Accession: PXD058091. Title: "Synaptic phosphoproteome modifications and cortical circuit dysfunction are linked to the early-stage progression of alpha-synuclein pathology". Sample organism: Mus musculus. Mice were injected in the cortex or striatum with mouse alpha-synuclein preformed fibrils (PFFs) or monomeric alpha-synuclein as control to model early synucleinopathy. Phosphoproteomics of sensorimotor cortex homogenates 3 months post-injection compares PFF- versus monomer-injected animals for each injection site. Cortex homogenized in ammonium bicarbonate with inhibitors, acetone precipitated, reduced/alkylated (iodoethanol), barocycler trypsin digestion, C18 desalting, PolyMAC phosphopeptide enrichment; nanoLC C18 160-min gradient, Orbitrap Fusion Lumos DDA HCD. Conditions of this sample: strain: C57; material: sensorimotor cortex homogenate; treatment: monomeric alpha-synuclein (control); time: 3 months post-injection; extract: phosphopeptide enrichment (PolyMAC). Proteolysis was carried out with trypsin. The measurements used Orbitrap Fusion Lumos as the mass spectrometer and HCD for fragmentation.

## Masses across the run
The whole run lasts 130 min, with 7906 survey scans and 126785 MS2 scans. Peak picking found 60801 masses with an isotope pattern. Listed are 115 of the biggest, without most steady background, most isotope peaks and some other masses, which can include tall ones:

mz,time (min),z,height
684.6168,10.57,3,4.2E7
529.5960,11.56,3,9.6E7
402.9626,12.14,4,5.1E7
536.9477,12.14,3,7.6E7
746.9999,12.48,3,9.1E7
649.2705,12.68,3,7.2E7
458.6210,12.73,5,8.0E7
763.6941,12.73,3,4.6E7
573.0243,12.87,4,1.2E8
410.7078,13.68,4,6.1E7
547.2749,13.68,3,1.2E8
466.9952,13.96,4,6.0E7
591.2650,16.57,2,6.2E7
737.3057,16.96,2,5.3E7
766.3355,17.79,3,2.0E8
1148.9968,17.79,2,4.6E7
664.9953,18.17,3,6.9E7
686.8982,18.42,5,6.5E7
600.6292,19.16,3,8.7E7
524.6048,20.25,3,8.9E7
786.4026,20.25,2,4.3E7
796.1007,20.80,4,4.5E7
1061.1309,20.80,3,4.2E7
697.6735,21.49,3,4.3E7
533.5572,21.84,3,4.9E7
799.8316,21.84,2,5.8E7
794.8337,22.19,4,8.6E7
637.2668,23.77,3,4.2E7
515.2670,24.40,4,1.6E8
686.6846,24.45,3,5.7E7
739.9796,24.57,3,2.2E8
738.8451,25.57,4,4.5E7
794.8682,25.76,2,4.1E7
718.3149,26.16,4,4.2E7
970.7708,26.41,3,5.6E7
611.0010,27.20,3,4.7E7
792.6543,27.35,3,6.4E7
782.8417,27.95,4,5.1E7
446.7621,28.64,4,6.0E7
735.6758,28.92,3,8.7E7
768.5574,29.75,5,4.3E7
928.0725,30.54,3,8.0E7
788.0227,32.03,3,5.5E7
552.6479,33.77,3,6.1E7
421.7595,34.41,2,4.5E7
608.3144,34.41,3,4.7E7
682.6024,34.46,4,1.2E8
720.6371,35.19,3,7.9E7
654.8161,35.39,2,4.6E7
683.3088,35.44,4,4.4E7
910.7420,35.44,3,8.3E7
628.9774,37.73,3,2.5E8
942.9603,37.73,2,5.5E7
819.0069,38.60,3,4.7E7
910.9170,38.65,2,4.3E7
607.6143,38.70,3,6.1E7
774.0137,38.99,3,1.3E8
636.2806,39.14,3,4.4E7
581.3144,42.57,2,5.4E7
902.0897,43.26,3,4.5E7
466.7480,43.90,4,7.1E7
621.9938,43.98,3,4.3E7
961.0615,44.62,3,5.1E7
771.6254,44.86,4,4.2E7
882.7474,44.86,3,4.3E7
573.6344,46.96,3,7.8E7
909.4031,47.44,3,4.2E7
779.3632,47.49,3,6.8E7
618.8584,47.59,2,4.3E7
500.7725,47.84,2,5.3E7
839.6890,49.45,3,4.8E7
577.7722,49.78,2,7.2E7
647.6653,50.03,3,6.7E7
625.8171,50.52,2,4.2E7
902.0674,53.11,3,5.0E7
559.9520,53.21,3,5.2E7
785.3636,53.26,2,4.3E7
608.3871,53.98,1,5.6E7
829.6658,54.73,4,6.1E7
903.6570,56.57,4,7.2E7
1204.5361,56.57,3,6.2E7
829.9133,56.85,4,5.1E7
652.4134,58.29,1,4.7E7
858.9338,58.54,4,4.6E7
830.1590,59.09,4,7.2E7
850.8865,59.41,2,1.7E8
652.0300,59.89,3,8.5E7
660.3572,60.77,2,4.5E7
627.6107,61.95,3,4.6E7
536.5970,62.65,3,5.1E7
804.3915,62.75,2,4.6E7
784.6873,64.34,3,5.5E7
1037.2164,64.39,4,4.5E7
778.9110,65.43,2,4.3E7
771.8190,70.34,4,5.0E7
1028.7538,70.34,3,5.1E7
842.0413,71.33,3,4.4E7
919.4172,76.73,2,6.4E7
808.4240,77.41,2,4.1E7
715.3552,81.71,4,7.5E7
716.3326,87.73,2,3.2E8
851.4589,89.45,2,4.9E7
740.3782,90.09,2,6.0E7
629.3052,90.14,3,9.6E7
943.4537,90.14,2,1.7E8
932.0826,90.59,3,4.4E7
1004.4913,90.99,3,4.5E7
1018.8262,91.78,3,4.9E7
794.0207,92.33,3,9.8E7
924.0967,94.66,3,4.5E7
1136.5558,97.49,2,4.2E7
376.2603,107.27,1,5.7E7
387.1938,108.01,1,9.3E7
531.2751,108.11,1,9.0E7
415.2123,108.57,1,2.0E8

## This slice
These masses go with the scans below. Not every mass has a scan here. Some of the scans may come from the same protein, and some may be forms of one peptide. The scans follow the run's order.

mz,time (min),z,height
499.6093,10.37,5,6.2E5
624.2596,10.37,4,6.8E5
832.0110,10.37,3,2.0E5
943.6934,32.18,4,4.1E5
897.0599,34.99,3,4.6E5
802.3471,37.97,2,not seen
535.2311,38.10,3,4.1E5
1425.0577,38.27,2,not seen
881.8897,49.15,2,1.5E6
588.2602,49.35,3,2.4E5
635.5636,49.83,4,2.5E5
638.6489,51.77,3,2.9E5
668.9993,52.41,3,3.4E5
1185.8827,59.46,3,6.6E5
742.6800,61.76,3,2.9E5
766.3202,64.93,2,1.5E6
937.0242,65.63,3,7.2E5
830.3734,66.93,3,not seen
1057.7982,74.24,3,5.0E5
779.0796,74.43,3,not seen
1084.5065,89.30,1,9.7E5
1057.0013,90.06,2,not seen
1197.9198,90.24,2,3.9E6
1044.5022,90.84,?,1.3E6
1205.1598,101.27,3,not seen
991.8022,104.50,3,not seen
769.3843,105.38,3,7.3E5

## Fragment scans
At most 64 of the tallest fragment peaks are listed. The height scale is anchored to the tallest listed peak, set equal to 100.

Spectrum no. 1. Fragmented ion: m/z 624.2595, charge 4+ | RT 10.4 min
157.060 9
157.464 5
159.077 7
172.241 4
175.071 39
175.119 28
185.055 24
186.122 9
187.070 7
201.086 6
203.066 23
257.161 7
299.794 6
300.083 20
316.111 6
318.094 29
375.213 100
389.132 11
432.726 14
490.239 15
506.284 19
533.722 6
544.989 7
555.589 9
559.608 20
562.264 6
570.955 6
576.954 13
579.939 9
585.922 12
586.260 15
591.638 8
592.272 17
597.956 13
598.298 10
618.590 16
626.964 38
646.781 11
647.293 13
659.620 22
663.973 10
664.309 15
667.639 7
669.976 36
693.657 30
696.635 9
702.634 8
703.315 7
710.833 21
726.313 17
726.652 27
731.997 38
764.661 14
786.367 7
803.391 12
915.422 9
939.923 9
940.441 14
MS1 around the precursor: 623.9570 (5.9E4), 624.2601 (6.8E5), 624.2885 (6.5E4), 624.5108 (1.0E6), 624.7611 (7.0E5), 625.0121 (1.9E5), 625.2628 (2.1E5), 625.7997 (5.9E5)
Interpretation: DSDAESDAGKKES(ph)DDDSRPPHR, probability 0.99
From: Microtubule cross-linking factor 3 (Mtcl3, Q6NZL0)
Fragment matches: [(175.119, "y(1)"), (506.284, "y(4)"), (375.213, "y(6)^2"), (432.726, "y(7)^2"), (490.239, "y(8)^2"), (592.272, "y(15)^3"), (659.620, "y(17)^3"), (702.634, "y(18)^3"), (726.313, "y(19)^3"), (544.989, "y(19)^4"), (764.661, "y(20)^3"), (203.066, "b(2)"), (318.094, "b(3)"), (389.132, "b(4)"), (646.781, "y(11)-H3PO4^2"), (710.833, "y(12)-H3PO4^2"), (803.391, "y(14)-H3PO4^2"), (185.055, "b(2)-H2O"), (300.083, "b(3)-H2O"), (175.071, "a(2)"), (159.077, "DA-CO internal"), (186.122, "GK internal"), (187.070, "DA internal"), (201.086, "AE internal"), (257.161, "AGK internal"), (726.652, "y(19)^3 13C")]

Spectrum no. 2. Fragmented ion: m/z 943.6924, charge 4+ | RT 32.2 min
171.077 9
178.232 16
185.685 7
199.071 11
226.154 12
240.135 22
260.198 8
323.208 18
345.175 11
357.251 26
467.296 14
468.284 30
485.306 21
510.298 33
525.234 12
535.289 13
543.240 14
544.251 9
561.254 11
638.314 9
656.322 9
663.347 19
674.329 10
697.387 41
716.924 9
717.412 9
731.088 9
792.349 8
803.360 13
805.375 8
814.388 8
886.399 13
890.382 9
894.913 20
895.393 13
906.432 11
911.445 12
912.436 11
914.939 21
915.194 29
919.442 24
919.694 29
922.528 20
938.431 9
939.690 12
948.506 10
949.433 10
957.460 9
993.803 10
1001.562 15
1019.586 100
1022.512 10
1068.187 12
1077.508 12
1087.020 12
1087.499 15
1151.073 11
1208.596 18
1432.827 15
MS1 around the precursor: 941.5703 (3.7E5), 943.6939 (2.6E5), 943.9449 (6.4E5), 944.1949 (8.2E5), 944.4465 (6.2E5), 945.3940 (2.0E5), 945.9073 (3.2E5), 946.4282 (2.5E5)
Interpretation: ESEKSLENETLNKEEDC(cam)HS(ph)PTSKPPKPDQPLK, probability 0.80 or ESEKSLENET(ph)LNKEEDC(cam)HSPTSKPPKPDQPLK, probability 0.05
Localization is not certain.
From: Eukaryotic translation initiation factor 4B (Eif4b, Q8BGD9)
Fragment matches (top candidate): [(260.198, "y(2)"), (357.251, "y(3)"), (485.306, "y(4)"), (697.387, "y(6)"), (922.528, "y(8)"), (1019.586, "y(9)"), (510.298, "y(9)^2"), (1432.827, "y(13)"), (716.924, "y(13)^2"), (561.254, "b(5)"), (674.329, "b(6)"), (938.431, "b(16)^2"), (467.296, "y(4)-H2O"), (468.284, "y(4)-NH3"), (1001.562, "y(9)-H2O"), (199.071, "b(2)-H2O"), (543.240, "b(5)-H2O"), (656.322, "b(6)-H2O"), (226.154, "KP internal"), (323.208, "KPP internal"), (345.175, "SEK internal"), (535.289, "PPKPD internal"), (663.347, "PPKPDQ internal")]

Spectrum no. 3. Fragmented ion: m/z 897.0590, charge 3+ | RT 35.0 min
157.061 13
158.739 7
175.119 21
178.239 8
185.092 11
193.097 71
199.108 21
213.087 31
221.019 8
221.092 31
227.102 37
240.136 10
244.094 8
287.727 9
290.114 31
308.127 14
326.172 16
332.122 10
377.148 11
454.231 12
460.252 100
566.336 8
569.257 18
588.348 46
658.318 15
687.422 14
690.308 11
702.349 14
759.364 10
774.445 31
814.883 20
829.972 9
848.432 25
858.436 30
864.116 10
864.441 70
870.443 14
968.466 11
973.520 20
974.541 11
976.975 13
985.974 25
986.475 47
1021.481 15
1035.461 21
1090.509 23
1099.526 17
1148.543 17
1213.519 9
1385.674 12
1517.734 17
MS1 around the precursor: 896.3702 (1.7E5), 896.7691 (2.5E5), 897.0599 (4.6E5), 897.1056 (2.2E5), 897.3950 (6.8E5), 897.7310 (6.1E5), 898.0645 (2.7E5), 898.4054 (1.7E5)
Interpretation: GYSSPEPDIQDSSGS(ph)EAQSVKPSTR, probability 0.35 or GYSSPEPDIQDS(ph)SGSEAQSVKPSTR, probability 0.25 or GYSSPEPDIQDSS(ph)GSEAQSVKPSTR, probability 0.25
Localization is not certain.
From: Oxysterol-binding protein-related protein 8 (Osbpl8, B9EJ86)
Fragment matches (top candidate): [(175.119, "y(1)"), (460.252, "y(4)"), (588.348, "y(5)"), (687.422, "y(6)"), (774.445, "y(7)"), (221.092, "b(2)"), (308.127, "b(3)"), (1517.734, "y(15)-H3PO4"), (759.364, "y(15)-H3PO4^2"), (985.974, "y(19)-H3PO4^2"), (290.114, "b(3)-H2O"), (377.148, "b(4)-H2O"), (193.097, "a(2)"), (326.172, "PDI internal"), (454.231, "PDIQ internal"), (569.257, "PDIQD internal"), (986.475, "y(19)-H3PO4^2 13C")]

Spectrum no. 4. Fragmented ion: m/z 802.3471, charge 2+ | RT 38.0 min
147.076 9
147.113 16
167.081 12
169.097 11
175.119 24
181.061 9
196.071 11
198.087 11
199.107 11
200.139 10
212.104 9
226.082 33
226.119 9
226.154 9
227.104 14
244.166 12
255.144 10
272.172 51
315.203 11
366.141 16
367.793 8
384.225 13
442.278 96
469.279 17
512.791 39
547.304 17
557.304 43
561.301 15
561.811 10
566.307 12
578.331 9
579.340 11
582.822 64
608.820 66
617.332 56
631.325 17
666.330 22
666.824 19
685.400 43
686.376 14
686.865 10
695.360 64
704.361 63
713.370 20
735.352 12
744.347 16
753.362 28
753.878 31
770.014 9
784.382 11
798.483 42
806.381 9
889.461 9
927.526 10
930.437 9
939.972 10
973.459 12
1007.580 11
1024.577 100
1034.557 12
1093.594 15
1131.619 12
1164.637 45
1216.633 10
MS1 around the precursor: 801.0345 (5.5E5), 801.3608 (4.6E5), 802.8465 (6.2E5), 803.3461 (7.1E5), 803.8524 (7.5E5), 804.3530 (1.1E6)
Interpretation: SSS(ph)AS(ph)PELKDGLPR, probability 0.70 or S(ph)SSAS(ph)PELKDGLPR, probability 0.20 or SS(ph)SAS(ph)PELKDGLPR, probability 0.05
Localization is not certain.
From: Serine/arginine repetitive matrix protein 2 (Srrm2, Q8BTI8)
Fragment matches (top candidate): [(175.119, "y(1)"), (272.172, "y(2)"), (442.278, "y(4)"), (557.304, "y(5)"), (685.400, "y(6)"), (798.483, "y(7)"), (927.526, "y(8)"), (1024.577, "y(9)"), (512.791, "y(9)^2"), (255.144, "y(2)-NH3"), (1093.594, "y(10)-H3PO4"), (547.304, "y(10)-H3PO4^2"), (1164.637, "y(11)-H3PO4"), (582.822, "y(11)-H3PO4^2"), (147.076, "a(2)"), (199.107, "PE-CO internal"), (227.104, "PE internal")]

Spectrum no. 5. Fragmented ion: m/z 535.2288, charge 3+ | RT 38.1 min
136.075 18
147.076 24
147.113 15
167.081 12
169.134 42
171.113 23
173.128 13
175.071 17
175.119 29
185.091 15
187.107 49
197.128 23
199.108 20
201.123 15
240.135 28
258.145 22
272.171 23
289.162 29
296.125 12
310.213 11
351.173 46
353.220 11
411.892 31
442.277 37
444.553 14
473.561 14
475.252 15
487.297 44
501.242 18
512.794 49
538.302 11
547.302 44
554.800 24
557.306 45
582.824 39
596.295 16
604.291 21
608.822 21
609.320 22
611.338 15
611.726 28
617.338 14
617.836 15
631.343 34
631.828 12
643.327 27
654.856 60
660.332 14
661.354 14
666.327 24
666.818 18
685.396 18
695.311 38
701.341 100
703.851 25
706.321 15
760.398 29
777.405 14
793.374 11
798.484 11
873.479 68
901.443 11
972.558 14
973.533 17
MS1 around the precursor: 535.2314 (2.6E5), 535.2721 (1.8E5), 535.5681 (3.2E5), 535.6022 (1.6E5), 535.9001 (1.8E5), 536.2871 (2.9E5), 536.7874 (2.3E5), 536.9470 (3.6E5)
Interpretation: SSS(ph)AS(ph)PELKDGLPR, probability 0.80 or S(ph)SSAS(ph)PELKDGLPR, probability 0.05
Localization is not certain.
From: Serine/arginine repetitive matrix protein 2 (Srrm2, Q8BTI8)
Fragment matches (top candidate): [(175.119, "y(1)"), (272.171, "y(2)"), (442.277, "y(4)"), (557.306, "y(5)"), (685.396, "y(6)"), (798.484, "y(7)"), (512.794, "y(9)^2"), (596.295, "y(10)^2"), (175.071, "b(2)"), (547.302, "y(10)-H3PO4^2"), (582.824, "y(11)-H3PO4^2"), (666.327, "y(12)-H3PO4^2"), (147.076, "a(2)")]

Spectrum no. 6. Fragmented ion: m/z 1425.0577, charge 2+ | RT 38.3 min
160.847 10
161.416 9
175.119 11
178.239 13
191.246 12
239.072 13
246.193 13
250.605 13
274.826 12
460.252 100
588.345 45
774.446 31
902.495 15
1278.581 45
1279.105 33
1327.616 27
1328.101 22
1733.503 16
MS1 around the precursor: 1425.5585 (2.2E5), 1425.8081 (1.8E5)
Interpretation: GYSS(ph)PEPDIQDS(ph)SGS(ph)EAQSVKPSTR, probability 0.10 or GYS(ph)S(ph)PEPDIQDSSGS(ph)EAQSVKPSTR, probability 0.05 or GYS(ph)S(ph)PEPDIQDS(ph)SGSEAQSVKPSTR, probability 0.05 or GYSS(ph)PEPDIQDSS(ph)GS(ph)EAQSVKPSTR, probability 0.05
Localization is not certain.
From: Oxysterol-binding protein-related protein 8 (Osbpl8, B9EJ86), if the peptide is right
Fragment matches (top candidate): [(175.119, "y(1)"), (460.252, "y(4)"), (588.345, "y(5)"), (774.446, "y(7)"), (902.495, "y(8)")]

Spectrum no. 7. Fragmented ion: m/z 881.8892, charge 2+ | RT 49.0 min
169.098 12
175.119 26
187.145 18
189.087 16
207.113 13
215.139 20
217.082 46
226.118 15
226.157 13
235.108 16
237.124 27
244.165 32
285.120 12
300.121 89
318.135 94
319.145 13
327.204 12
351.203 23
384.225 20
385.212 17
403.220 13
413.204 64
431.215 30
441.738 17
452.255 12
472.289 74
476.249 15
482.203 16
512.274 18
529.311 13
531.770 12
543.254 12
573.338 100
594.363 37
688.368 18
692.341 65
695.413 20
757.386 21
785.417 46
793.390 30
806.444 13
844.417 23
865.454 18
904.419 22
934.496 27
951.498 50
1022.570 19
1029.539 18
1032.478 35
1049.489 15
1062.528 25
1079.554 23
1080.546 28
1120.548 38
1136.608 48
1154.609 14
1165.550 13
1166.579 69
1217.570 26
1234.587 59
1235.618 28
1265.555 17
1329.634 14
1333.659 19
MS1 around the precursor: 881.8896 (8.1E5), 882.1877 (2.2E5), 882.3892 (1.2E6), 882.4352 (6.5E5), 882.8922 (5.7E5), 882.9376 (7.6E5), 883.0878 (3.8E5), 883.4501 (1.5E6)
Interpretation: FSTYSQS(ph)PPDTPSLR, probability 0.98
From: Rho family-interacting cell polarization regulator 1 (Ripor1, Q68FE6)
Fragment matches: [(175.119, "y(1)"), (472.289, "y(4)"), (573.338, "y(5)"), (688.368, "y(6)"), (785.417, "y(7)"), (441.738, "y(8)^2"), (235.108, "b(2)"), (951.498, "y(9)-H3PO4"), (476.249, "y(9)-H3PO4^2"), (1079.554, "y(10)-H3PO4"), (1166.579, "y(11)-H3PO4"), (1329.634, "y(12)-H3PO4"), (207.113, "a(2)")]

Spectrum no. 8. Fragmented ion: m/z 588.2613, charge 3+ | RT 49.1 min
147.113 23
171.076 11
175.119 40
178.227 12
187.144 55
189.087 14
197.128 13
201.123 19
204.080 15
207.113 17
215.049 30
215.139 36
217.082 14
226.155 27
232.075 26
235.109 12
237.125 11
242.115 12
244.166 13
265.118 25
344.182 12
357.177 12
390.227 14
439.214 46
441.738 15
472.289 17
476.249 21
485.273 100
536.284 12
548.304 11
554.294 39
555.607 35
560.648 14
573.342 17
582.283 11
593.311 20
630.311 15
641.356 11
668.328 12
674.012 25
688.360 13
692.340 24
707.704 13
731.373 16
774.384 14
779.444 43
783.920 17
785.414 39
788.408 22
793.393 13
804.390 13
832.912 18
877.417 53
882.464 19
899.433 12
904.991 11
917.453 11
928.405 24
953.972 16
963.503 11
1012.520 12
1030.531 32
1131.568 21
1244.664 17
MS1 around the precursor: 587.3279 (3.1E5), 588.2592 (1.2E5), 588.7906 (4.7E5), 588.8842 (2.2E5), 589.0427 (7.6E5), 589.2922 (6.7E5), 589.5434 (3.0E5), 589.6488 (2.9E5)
Same neutral mass as scan 7, in a different charge state and at about the same time. The peaks in common include that scan's b(2), y(1), y(4), y(5), y(6), y(7) and y(8)^2.
Interpretation: FSTYSQS(ph)PPDTPSLR, probability 0.90
From: Rho family-interacting cell polarization regulator 1 (Ripor1, Q68FE6)
Fragment matches: [(175.119, "y(1)"), (472.289, "y(4)"), (573.342, "y(5)"), (688.360, "y(6)"), (785.414, "y(7)"), (882.464, "y(8)"), (441.738, "y(8)^2"), (235.109, "b(2)"), (476.249, "y(9)-H3PO4^2"), (207.113, "a(2)"), (555.607, "parent-H3PO4^3")]

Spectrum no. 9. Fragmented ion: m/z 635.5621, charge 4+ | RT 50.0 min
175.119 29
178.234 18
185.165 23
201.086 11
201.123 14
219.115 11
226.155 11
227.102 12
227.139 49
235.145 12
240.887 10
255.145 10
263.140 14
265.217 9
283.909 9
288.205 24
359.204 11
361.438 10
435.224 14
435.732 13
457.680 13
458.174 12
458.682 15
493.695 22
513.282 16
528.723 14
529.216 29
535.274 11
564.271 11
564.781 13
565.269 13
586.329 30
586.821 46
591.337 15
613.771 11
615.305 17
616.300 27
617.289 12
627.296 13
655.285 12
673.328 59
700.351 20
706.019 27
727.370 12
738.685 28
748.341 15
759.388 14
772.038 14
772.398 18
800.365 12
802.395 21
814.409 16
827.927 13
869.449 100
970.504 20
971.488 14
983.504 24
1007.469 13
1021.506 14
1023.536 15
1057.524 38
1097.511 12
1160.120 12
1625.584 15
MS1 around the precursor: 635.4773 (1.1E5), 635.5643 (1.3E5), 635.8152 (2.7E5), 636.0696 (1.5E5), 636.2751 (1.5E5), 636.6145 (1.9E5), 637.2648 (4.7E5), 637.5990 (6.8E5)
Interpretation: (ac)-ALVTVSRS(ph)PPASGHSTPVGPTQDR, probability 0.55 or (ac)-ALVT(ph)VSRSPPASGHSTPVGPTQDR, probability 0.15 or (ac)-ALVTVS(ph)RSPPASGHSTPVGPTQDR, probability 0.15
Localization is not certain.
From: Protein phosphatase Slingshot homolog 3 (Ssh3, Q8K330)
Fragment matches (top candidate): [(175.119, "y(1)"), (616.300, "y(5)"), (673.328, "y(6)"), (772.398, "y(7)"), (869.449, "y(8)"), (435.224, "y(8)^2"), (970.504, "y(9)"), (1057.524, "y(10)"), (802.395, "y(16)^2"), (535.274, "y(16)^3"), (1007.469, "y(19)^2"), (738.685, "y(21)^3"), (227.139, "b(2)")]

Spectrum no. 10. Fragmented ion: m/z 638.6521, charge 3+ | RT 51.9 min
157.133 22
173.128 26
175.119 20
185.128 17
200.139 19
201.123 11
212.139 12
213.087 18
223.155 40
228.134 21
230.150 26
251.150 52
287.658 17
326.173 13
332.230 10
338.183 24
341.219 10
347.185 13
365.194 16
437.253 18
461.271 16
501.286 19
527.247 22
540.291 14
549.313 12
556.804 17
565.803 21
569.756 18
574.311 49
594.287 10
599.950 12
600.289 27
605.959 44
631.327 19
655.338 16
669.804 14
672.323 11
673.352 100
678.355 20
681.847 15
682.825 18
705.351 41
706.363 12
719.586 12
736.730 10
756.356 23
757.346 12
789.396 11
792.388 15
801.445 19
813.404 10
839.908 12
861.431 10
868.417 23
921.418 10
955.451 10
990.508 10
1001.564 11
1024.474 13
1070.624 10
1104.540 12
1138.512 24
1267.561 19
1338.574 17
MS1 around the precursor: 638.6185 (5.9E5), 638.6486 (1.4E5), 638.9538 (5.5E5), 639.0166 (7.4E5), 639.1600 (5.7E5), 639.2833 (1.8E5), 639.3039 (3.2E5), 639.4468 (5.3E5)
Interpretation: LNHSPPQSSSRYRDNR, probability 0.90
From: RNA-binding protein 26 (Rbm26, Q6NZN0)
Fragment matches: [(175.119, "y(1)"), (228.134, "b(2)"), (365.194, "b(3)"), (861.431, "b(8)"), (813.404, "b(14)^2"), (705.351, "y(5)-H2O"), (347.185, "b(3)-H2O"), (200.139, "a(2)")]

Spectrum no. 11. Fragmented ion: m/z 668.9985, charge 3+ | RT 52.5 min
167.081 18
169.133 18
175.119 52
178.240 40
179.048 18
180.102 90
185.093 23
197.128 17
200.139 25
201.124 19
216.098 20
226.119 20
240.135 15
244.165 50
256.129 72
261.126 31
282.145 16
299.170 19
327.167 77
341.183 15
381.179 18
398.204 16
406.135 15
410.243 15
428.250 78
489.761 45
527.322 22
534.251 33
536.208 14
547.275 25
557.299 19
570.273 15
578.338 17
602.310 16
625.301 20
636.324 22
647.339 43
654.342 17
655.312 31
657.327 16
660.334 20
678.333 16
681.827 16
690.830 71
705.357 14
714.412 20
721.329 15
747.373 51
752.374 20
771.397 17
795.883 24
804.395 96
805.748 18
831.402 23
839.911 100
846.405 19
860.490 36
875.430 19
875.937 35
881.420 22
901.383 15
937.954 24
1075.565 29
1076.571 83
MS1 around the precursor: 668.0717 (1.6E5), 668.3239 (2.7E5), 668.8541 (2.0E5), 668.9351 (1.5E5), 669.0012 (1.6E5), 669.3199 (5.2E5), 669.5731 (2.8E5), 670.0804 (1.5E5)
Interpretation: (fo)-INAANIATDDERDKFAGR, probability 0.85
From: Sodium/potassium-transporting ATPase subunit beta-2 (Atp1b2, P14231)
Fragment matches: [(175.119, "y(1)"), (578.338, "y(5)"), (489.761, "y(8)^2"), (547.275, "y(9)^2"), (655.312, "y(11)^2"), (690.830, "y(12)^2"), (747.373, "y(13)^2"), (804.395, "y(14)^2"), (839.911, "y(15)^2"), (875.430, "y(16)^2"), (256.129, "b(2)"), (327.167, "b(3)"), (398.204, "b(4)"), (681.827, "y(12)-H2O^2"), (795.883, "y(14)-NH3^2"), (831.402, "y(15)-NH3^2"), (381.179, "b(4)-NH3"), (299.170, "a(3)"), (875.937, "y(16)^2 13C")]

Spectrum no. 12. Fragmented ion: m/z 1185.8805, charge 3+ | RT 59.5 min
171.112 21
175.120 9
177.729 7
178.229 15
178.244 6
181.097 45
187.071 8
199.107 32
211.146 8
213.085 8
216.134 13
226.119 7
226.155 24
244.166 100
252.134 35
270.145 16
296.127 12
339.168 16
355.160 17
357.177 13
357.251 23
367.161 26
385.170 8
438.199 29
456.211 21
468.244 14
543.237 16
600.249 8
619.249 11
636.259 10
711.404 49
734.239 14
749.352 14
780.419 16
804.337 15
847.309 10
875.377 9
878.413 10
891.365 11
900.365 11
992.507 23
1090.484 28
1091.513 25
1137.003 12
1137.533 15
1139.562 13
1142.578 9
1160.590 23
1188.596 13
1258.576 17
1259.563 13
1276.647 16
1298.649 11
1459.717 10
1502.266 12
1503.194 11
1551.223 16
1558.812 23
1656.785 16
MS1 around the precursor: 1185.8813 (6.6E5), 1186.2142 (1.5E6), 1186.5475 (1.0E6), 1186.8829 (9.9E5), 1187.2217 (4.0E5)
Interpretation: ADPTASC(cam)TSYQSLASSGSKPLTSPAPDS(ph)PEQIPK, probability 0.90
From: Rho family-interacting cell polarization regulator 1 (Ripor1, Q68FE6)
Fragment matches: [(244.166, "y(2)"), (357.251, "y(3)"), (711.404, "y(6)"), (878.413, "y(7)"), (1090.484, "y(9)"), (1258.576, "y(11)"), (1656.785, "y(15)"), (1091.513, "y(31)^3"), (187.071, "b(2)"), (385.170, "b(4)"), (456.211, "b(5)"), (543.237, "b(6)"), (891.365, "b(9)"), (226.155, "y(2)-H2O"), (780.419, "y(7)-H3PO4"), (992.507, "y(9)-H3PO4"), (1160.590, "y(11)-H3PO4"), (1558.812, "y(15)-H3PO4"), (367.161, "b(4)-H2O"), (438.199, "b(5)-H2O"), (1551.223, "b(31)-H3PO4^2"), (357.177, "a(4)"), (171.112, "PT-CO internal"), (181.097, "PT-H2O internal"), (199.107, "PT internal"), (211.146, "PL internal"), (213.085, "DP internal"), (216.134, "SK internal"), (252.134, "PTA-H2O internal"), (270.145, "PTA internal"), (355.160, "PEQ internal"), (468.244, "PEQI internal"), (734.239, "PDS(ph)PEQ internal")]

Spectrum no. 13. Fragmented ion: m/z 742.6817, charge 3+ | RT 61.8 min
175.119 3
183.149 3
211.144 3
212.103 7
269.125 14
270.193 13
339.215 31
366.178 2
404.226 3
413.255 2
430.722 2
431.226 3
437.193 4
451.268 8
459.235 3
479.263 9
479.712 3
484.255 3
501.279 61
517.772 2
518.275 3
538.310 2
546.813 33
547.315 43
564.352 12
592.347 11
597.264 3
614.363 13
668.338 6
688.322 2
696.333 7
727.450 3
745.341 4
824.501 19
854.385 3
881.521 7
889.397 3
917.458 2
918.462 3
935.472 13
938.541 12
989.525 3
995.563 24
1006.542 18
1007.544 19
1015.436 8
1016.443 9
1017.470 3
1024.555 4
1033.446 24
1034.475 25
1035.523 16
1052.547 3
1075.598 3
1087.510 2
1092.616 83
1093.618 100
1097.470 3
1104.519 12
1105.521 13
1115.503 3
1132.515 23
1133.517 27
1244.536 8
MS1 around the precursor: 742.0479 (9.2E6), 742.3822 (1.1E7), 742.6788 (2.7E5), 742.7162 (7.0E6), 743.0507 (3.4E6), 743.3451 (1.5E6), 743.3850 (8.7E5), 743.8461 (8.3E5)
Interpretation: VQLY(ph)RIQFNESFAEMNR with an M+1 precursor, probability 0.40
From: Cytochrome c oxidase subunit 4 isoform 1, mitochondrial (Cox4i1, P19783), if the peptide is right
Fragment matches: [(175.119, "y(1)"), (854.385, "y(7)"), (1097.470, "y(9)"), (1244.536, "y(10)")]

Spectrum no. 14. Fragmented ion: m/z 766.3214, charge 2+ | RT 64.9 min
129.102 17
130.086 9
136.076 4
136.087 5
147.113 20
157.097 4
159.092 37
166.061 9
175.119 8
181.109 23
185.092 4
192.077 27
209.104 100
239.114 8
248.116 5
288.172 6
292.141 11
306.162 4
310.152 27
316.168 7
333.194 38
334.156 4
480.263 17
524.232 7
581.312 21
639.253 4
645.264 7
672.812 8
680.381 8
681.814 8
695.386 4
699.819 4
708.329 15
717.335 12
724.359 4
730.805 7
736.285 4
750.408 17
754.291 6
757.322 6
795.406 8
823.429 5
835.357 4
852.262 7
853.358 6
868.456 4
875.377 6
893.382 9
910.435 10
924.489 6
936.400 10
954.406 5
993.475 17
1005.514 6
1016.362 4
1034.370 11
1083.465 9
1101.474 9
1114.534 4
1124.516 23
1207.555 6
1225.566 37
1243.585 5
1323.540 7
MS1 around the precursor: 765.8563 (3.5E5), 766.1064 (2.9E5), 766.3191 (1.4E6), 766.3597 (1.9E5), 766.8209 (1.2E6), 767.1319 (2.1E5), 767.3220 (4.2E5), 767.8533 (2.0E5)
Interpretation: AHTMT(ph)DDVTFWK, probability 0.99
From: Clathrin heavy chain 1 (Cltc, Q68FD5)
Fragment matches: [(147.113, "y(1)"), (333.194, "y(2)"), (480.263, "y(3)"), (581.312, "y(4)"), (680.381, "y(5)"), (795.406, "y(6)"), (910.435, "y(7)"), (1323.540, "y(10)"), (730.805, "y(11)^2"), (209.104, "b(2)"), (310.152, "b(3)"), (852.262, "b(7)"), (129.102, "y(1)-H2O"), (130.086, "y(1)-NH3"), (316.168, "y(2)-NH3"), (993.475, "y(8)-H3PO4"), (1124.516, "y(9)-H3PO4"), (1225.566, "y(10)-H3PO4"), (681.814, "y(11)-H3PO4^2"), (292.141, "b(3)-H2O"), (524.232, "b(5)-H3PO4"), (639.253, "b(6)-H3PO4"), (754.291, "b(7)-H3PO4"), (853.358, "b(8)-H3PO4"), (954.406, "b(9)-H3PO4"), (1034.370, "b(9)-H2O"), (1101.474, "b(10)-H3PO4"), (181.109, "a(2)"), (717.335, "parent-H3PO4^2"), (757.322, "parent-H2O^2"), (239.114, "HT internal"), (306.162, "FW-CO internal"), (334.156, "FW internal"), (159.092, "immonium W")]

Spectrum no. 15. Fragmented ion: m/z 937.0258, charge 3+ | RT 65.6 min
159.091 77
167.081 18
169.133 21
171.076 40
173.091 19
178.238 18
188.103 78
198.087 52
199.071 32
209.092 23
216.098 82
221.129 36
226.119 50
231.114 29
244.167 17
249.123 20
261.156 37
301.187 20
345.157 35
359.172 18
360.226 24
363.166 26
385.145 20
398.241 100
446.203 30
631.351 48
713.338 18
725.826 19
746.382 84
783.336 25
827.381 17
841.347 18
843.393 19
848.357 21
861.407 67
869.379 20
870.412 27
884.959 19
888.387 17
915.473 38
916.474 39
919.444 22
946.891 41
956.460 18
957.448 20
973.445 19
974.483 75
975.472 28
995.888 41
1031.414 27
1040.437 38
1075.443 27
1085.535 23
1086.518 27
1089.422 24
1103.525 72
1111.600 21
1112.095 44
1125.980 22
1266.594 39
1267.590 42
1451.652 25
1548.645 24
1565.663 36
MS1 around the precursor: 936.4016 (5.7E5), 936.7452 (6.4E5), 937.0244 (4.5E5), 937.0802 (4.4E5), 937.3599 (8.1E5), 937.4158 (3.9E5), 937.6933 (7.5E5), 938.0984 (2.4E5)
Interpretation: NTFTAWS(ph)EEDS(ph)DYEIDDRDVNK, probability 0.99
From: La-related protein 1 (Larp1, Q6ZQ58)
Fragment matches: [(261.156, "y(2)"), (360.226, "y(3)"), (631.351, "y(5)"), (746.382, "y(6)"), (861.407, "y(7)"), (974.483, "y(8)"), (1103.525, "y(9)"), (1266.594, "y(10)"), (1548.645, "y(12)"), (216.098, "b(2)"), (363.166, "b(3)"), (843.393, "y(7)-H2O"), (957.448, "y(8)-NH3"), (1085.535, "y(9)-H2O"), (1086.518, "y(9)-NH3"), (725.826, "y(12)-H3PO4^2"), (1565.663, "y(13)-H3PO4"), (783.336, "y(13)-H3PO4^2"), (995.888, "y(16)-H3PO4^2"), (198.087, "b(2)-H2O"), (199.071, "b(2)-NH3"), (345.157, "b(3)-H2O"), (446.203, "b(4)-H2O"), (188.103, "a(2)"), (173.091, "TA internal"), (221.129, "TF-CO internal"), (231.114, "TF-H2O internal"), (249.123, "TF internal"), (359.172, "TAW internal"), (159.091, "immonium W"), (1267.590, "y(10) 13C")]

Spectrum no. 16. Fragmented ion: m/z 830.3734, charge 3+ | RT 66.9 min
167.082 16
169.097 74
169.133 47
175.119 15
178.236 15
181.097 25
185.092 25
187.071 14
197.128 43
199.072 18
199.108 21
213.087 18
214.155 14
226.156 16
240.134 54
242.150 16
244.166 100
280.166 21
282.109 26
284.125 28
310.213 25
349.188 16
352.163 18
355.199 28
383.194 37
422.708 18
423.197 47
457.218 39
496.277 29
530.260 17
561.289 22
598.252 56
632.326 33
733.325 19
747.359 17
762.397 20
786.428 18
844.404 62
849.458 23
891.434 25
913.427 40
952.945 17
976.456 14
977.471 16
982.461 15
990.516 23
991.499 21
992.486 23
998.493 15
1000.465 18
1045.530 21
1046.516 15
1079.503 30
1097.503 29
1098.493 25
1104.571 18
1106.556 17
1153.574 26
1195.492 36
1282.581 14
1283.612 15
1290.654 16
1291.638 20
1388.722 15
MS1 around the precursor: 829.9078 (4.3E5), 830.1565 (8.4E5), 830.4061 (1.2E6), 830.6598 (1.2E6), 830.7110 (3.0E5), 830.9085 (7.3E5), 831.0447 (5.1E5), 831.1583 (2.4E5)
Interpretation: QLS(ph)EENANLQEYVEKETQEK, probability 0.80 or QLSEENANLQEY(ph)VEKETQEK, probability 0.10
Localization is not certain.
From: Microtubule-associated tumor suppressor candidate 2 homolog (Mtus2, Q3UHD3)
Fragment matches (top candidate): [(762.397, "y(6)"), (891.434, "y(7)"), (990.516, "y(8)"), (1153.574, "y(9)"), (976.456, "y(16)^2"), (242.150, "b(2)"), (1098.493, "b(18)-H2O^2"), (214.155, "a(2)")]

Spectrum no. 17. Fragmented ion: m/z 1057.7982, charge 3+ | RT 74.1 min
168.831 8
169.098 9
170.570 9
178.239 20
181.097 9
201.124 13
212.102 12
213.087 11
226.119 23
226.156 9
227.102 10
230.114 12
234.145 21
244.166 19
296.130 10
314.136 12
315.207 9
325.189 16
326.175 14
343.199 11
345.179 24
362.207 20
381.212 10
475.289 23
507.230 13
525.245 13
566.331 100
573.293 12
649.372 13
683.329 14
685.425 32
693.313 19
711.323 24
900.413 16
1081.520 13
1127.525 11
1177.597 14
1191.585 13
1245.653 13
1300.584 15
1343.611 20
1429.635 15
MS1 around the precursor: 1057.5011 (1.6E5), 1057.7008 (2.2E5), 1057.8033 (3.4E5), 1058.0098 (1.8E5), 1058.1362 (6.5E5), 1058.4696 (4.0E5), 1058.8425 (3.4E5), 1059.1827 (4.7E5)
Interpretation: GHTQTWPDTSS(ph)PEVMQTQVES(ph)PLLQSK, probability 0.55 or GHTQTWPDTS(ph)SPEVMQTQVES(ph)PLLQSK, probability 0.15 or GHTQTWPDT(ph)SSPEVMQTQVES(ph)PLLQSK, probability 0.10 or GHTQTWPDTSSPEVMQT(ph)QVES(ph)PLLQSK, probability 0.05
Localization is not certain.
From: Serine/arginine repetitive matrix protein 2 (Srrm2, Q8BTI8)
Fragment matches (top candidate): [(234.145, "y(2)"), (362.207, "y(3)"), (475.289, "y(4)"), (685.425, "y(6)"), (525.245, "b(5)"), (711.323, "b(6)"), (345.179, "y(3)-NH3"), (1191.585, "y(10)-NH3"), (1429.635, "y(24)-H2O^2"), (507.230, "b(5)-H2O"), (693.313, "b(6)-H2O"), (683.329, "a(6)"), (314.136, "PDT internal"), (326.175, "PEV internal")]

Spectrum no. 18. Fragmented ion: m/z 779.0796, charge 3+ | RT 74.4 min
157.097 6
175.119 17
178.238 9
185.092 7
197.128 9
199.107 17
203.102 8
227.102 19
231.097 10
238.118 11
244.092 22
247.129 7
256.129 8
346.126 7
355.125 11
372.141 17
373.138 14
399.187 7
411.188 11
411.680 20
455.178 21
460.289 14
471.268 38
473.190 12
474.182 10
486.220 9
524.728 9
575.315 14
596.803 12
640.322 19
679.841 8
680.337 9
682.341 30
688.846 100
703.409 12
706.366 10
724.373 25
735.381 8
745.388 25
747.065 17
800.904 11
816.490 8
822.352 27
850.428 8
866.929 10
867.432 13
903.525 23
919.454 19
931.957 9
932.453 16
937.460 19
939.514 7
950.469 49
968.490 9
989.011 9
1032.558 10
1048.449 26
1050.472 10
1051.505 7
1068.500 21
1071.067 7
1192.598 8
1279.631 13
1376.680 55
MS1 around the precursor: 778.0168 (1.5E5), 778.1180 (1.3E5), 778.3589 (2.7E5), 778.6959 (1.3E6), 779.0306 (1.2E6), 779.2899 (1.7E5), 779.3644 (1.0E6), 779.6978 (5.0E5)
Interpretation: unassigned

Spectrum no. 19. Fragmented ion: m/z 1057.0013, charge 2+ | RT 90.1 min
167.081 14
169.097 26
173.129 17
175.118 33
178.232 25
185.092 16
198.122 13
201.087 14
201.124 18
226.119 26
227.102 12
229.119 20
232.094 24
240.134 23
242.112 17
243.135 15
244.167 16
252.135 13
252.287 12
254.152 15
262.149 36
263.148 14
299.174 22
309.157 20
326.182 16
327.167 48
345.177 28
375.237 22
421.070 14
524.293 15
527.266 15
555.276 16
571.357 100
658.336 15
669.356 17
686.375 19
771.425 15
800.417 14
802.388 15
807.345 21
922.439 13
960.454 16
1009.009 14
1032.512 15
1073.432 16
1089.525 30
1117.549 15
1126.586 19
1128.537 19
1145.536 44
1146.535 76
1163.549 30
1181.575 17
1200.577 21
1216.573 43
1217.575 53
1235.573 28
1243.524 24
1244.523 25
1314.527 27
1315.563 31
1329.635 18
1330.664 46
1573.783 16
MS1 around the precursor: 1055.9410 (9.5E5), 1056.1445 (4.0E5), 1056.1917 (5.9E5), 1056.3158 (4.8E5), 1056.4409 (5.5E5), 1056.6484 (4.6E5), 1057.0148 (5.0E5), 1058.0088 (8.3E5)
Interpretation: SGSIVELLAGGGSSC(cam)S(ph)PVLSR, probability 0.85 or SGSIVELLAGGGSS(ph)C(cam)SPVLSR, probability 0.10
Localization is not certain.
From: Huntingtin (Htt, P42859)
Fragment matches (top candidate): [(175.118, "y(1)"), (262.149, "y(2)"), (375.237, "y(3)"), (571.357, "y(5)"), (1243.524, "y(12)"), (1314.527, "y(13)"), (232.094, "b(3)"), (345.177, "b(4)"), (686.375, "b(7)"), (800.417, "y(7)-H3PO4"), (1145.536, "y(12)-H3PO4"), (1216.573, "y(13)-H3PO4"), (1329.635, "y(14)-H3PO4"), (327.167, "b(4)-H2O"), (555.276, "b(6)-H2O"), (299.174, "LAGG internal"), (1217.575, "y(13)-H3PO4 13C"), (1244.523, "y(12) 13C")]

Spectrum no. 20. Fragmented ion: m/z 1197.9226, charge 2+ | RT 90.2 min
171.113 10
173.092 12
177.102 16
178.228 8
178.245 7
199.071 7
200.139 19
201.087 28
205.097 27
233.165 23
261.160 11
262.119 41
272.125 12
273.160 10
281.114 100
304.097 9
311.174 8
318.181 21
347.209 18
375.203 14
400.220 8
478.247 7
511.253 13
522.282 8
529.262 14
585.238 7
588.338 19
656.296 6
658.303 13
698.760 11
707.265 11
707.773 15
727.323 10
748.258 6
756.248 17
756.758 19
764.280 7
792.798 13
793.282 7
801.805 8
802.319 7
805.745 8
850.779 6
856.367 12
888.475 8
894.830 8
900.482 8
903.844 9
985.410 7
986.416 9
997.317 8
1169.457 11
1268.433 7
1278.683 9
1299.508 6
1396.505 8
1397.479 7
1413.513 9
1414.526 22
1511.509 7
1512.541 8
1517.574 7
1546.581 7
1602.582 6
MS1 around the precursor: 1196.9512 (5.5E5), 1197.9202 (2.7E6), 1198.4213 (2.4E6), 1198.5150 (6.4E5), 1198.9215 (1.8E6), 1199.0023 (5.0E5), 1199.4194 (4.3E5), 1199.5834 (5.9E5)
Interpretation: AEAKEES(ph)EES(ph)DEDMGFGLFD, probability 0.99
From: Large ribosomal subunit protein uL10 (Rplp0, P14869)
Fragment matches: [(281.114, "y(2)"), (201.087, "b(2)"), (272.125, "b(3)"), (400.220, "b(4)"), (529.262, "b(5)"), (658.303, "b(6)"), (511.253, "b(5)-H2O"), (727.323, "b(7)-H3PO4"), (856.367, "b(8)-H3PO4"), (985.410, "b(9)-H3PO4"), (1511.509, "b(13)-H3PO4"), (173.092, "a(2)"), (262.119, "GFG internal"), (304.097, "DMG internal"), (318.181, "FGL internal"), (375.203, "GFGL internal")]

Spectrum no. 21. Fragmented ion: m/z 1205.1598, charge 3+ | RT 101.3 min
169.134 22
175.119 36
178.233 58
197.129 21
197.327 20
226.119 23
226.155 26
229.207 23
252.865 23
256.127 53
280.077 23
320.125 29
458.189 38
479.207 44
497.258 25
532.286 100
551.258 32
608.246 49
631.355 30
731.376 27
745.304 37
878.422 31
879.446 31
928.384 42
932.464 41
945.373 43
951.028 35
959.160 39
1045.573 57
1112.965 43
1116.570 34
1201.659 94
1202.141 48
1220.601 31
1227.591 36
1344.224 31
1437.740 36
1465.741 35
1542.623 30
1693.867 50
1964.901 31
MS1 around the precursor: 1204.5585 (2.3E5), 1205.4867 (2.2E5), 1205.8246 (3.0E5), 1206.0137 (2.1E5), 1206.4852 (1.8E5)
Interpretation: unknown

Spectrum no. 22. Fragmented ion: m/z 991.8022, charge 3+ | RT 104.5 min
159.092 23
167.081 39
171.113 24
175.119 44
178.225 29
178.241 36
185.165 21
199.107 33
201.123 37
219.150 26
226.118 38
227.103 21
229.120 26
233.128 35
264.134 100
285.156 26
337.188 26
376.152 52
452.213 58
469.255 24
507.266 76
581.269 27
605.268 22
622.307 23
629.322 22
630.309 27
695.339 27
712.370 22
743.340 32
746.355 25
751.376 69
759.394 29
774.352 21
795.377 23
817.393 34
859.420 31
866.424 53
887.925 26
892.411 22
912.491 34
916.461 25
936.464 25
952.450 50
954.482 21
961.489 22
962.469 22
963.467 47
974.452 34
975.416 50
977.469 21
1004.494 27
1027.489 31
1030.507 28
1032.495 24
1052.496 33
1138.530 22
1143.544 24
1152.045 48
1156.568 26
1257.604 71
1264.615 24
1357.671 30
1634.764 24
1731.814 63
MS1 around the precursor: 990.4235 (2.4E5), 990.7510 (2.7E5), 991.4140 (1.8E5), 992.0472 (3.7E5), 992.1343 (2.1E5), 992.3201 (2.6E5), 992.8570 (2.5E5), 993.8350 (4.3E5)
Interpretation: S(ph)PPYTAFLGNLPYDVTEDSIKDFFR with an M+1 precursor, probability 0.98
From: Eukaryotic translation initiation factor 4B (Eif4b, Q8BGD9)
Fragment matches: [(175.119, "y(1)"), (469.255, "y(3)"), (712.370, "y(5)"), (912.491, "y(7)"), (1156.568, "y(9)"), (1257.604, "y(10)"), (1634.764, "y(13)"), (1731.814, "y(14)"), (866.424, "y(14)^2"), (695.339, "y(5)-NH3"), (167.081, "b(2)-H3PO4"), (264.134, "b(3)-H3PO4"), (746.355, "b(7)-H3PO4"), (859.420, "b(8)-H3PO4"), (916.461, "b(9)-H3PO4"), (1030.507, "b(10)-H3PO4"), (285.156, "LGN internal"), (376.152, "PYD internal")]

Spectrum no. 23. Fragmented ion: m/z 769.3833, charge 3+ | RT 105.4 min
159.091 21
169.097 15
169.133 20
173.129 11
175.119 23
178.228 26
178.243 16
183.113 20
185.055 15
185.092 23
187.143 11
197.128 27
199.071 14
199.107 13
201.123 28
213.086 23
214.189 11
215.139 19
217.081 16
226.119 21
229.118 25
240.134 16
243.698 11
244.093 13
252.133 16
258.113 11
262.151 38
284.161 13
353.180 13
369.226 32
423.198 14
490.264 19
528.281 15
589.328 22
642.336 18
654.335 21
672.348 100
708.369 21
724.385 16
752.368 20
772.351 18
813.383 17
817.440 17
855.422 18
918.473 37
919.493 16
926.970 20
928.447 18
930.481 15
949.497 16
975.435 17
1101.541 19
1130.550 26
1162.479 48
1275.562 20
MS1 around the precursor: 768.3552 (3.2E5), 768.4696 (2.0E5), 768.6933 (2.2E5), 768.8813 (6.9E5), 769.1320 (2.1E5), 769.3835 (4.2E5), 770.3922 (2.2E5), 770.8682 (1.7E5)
Interpretation: (pyro)-QRS(ph)LEQLDELITDLVIDSR, probability 0.90
From: Apical junction component 1 homolog (Ajm1, A2AJA9)
Fragment matches: [(175.119, "y(1)"), (262.151, "y(2)"), (490.264, "y(4)"), (589.328, "y(5)"), (817.440, "y(7)"), (1162.479, "b(9)"), (1275.562, "b(10)")]

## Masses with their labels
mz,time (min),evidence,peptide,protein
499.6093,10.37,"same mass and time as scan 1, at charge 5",DSDAESDAGKKES(ph)DDDSRPPHR,Mtcl3
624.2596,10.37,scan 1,DSDAESDAGKKES(ph)DDDSRPPHR,Mtcl3
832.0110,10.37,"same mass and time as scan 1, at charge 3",DSDAESDAGKKES(ph)DDDSRPPHR,Mtcl3
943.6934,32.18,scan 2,ESEKSLENETLNKEEDC(cam)HS(ph)PTSKPPKPDQPLK (site uncertain),Eif4b
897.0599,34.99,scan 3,GYSSPEPDIQDSSGS(ph)EAQSVKPSTR (site uncertain),Osbpl8
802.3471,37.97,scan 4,SSS(ph)AS(ph)PELKDGLPR (site uncertain),Srrm2
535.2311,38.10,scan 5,SSS(ph)AS(ph)PELKDGLPR (site uncertain),Srrm2
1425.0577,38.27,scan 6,GYSS(ph)PEPDIQDS(ph)SGS(ph)EAQSVKPSTR (only a guess),"Osbpl8, if the peptide is right"
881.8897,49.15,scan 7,FSTYSQS(ph)PPDTPSLR,Ripor1
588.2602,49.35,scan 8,FSTYSQS(ph)PPDTPSLR,Ripor1
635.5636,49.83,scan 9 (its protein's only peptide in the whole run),(ac)-ALVTVSRS(ph)PPASGHSTPVGPTQDR (site uncertain),Ssh3 (rests on one peptide)
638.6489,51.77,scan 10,LNHSPPQSSSRYRDNR,Rbm26
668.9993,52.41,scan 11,(fo)-INAANIATDDERDKFAGR,Atp1b2
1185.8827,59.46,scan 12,ADPTASC(cam)TSYQSLASSGSKPLTSPAPDS(ph)PEQIPK,Ripor1
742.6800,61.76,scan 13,VQLY(ph)RIQFNESFAEMNR with an M+1 precursor (only a guess),"Cox4i1, if the peptide is right"
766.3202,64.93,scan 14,AHTMT(ph)DDVTFWK,Cltc
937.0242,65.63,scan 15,NTFTAWS(ph)EEDS(ph)DYEIDDRDVNK,Larp1
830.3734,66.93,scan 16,QLS(ph)EENANLQEYVEKETQEK (site uncertain),Mtus2
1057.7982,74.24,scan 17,GHTQTWPDTSS(ph)PEVMQTQVES(ph)PLLQSK (site uncertain),Srrm2
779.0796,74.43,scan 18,no label,-
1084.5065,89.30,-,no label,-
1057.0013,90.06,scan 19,SGSIVELLAGGGSSC(cam)S(ph)PVLSR (site uncertain),Htt
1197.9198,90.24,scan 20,AEAKEES(ph)EES(ph)DEDMGFGLFD,Rplp0
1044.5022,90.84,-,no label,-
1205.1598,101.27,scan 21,no label,-
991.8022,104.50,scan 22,S(ph)PPYTAFLGNLPYDVTEDSIKDFFR with an M+1 precursor,Eif4b
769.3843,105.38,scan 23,(pyro)-QRS(ph)LEQLDELITDLVIDSR,Ajm1

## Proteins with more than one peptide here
- Scans 2 and 22: 2 peptides of Eukaryotic translation initiation factor 4B (Eif4b, Q8BGD9). These scans cover residues 93-117 and 441-472 of its 611 residues.
- Scans 4, 5 and 17: 2 peptides of Serine/arginine repetitive matrix protein 2 (Srrm2, Q8BTI8). These scans cover residues 1028-1054 and 1376-1389 of its 2703 residues.
- Scans 7, 8 and 12: 2 peptides of Rho family-interacting cell polarization regulator 1 (Ripor1, Q68FE6). These scans cover residues 341-355 and 721-754 of its 1223 residues.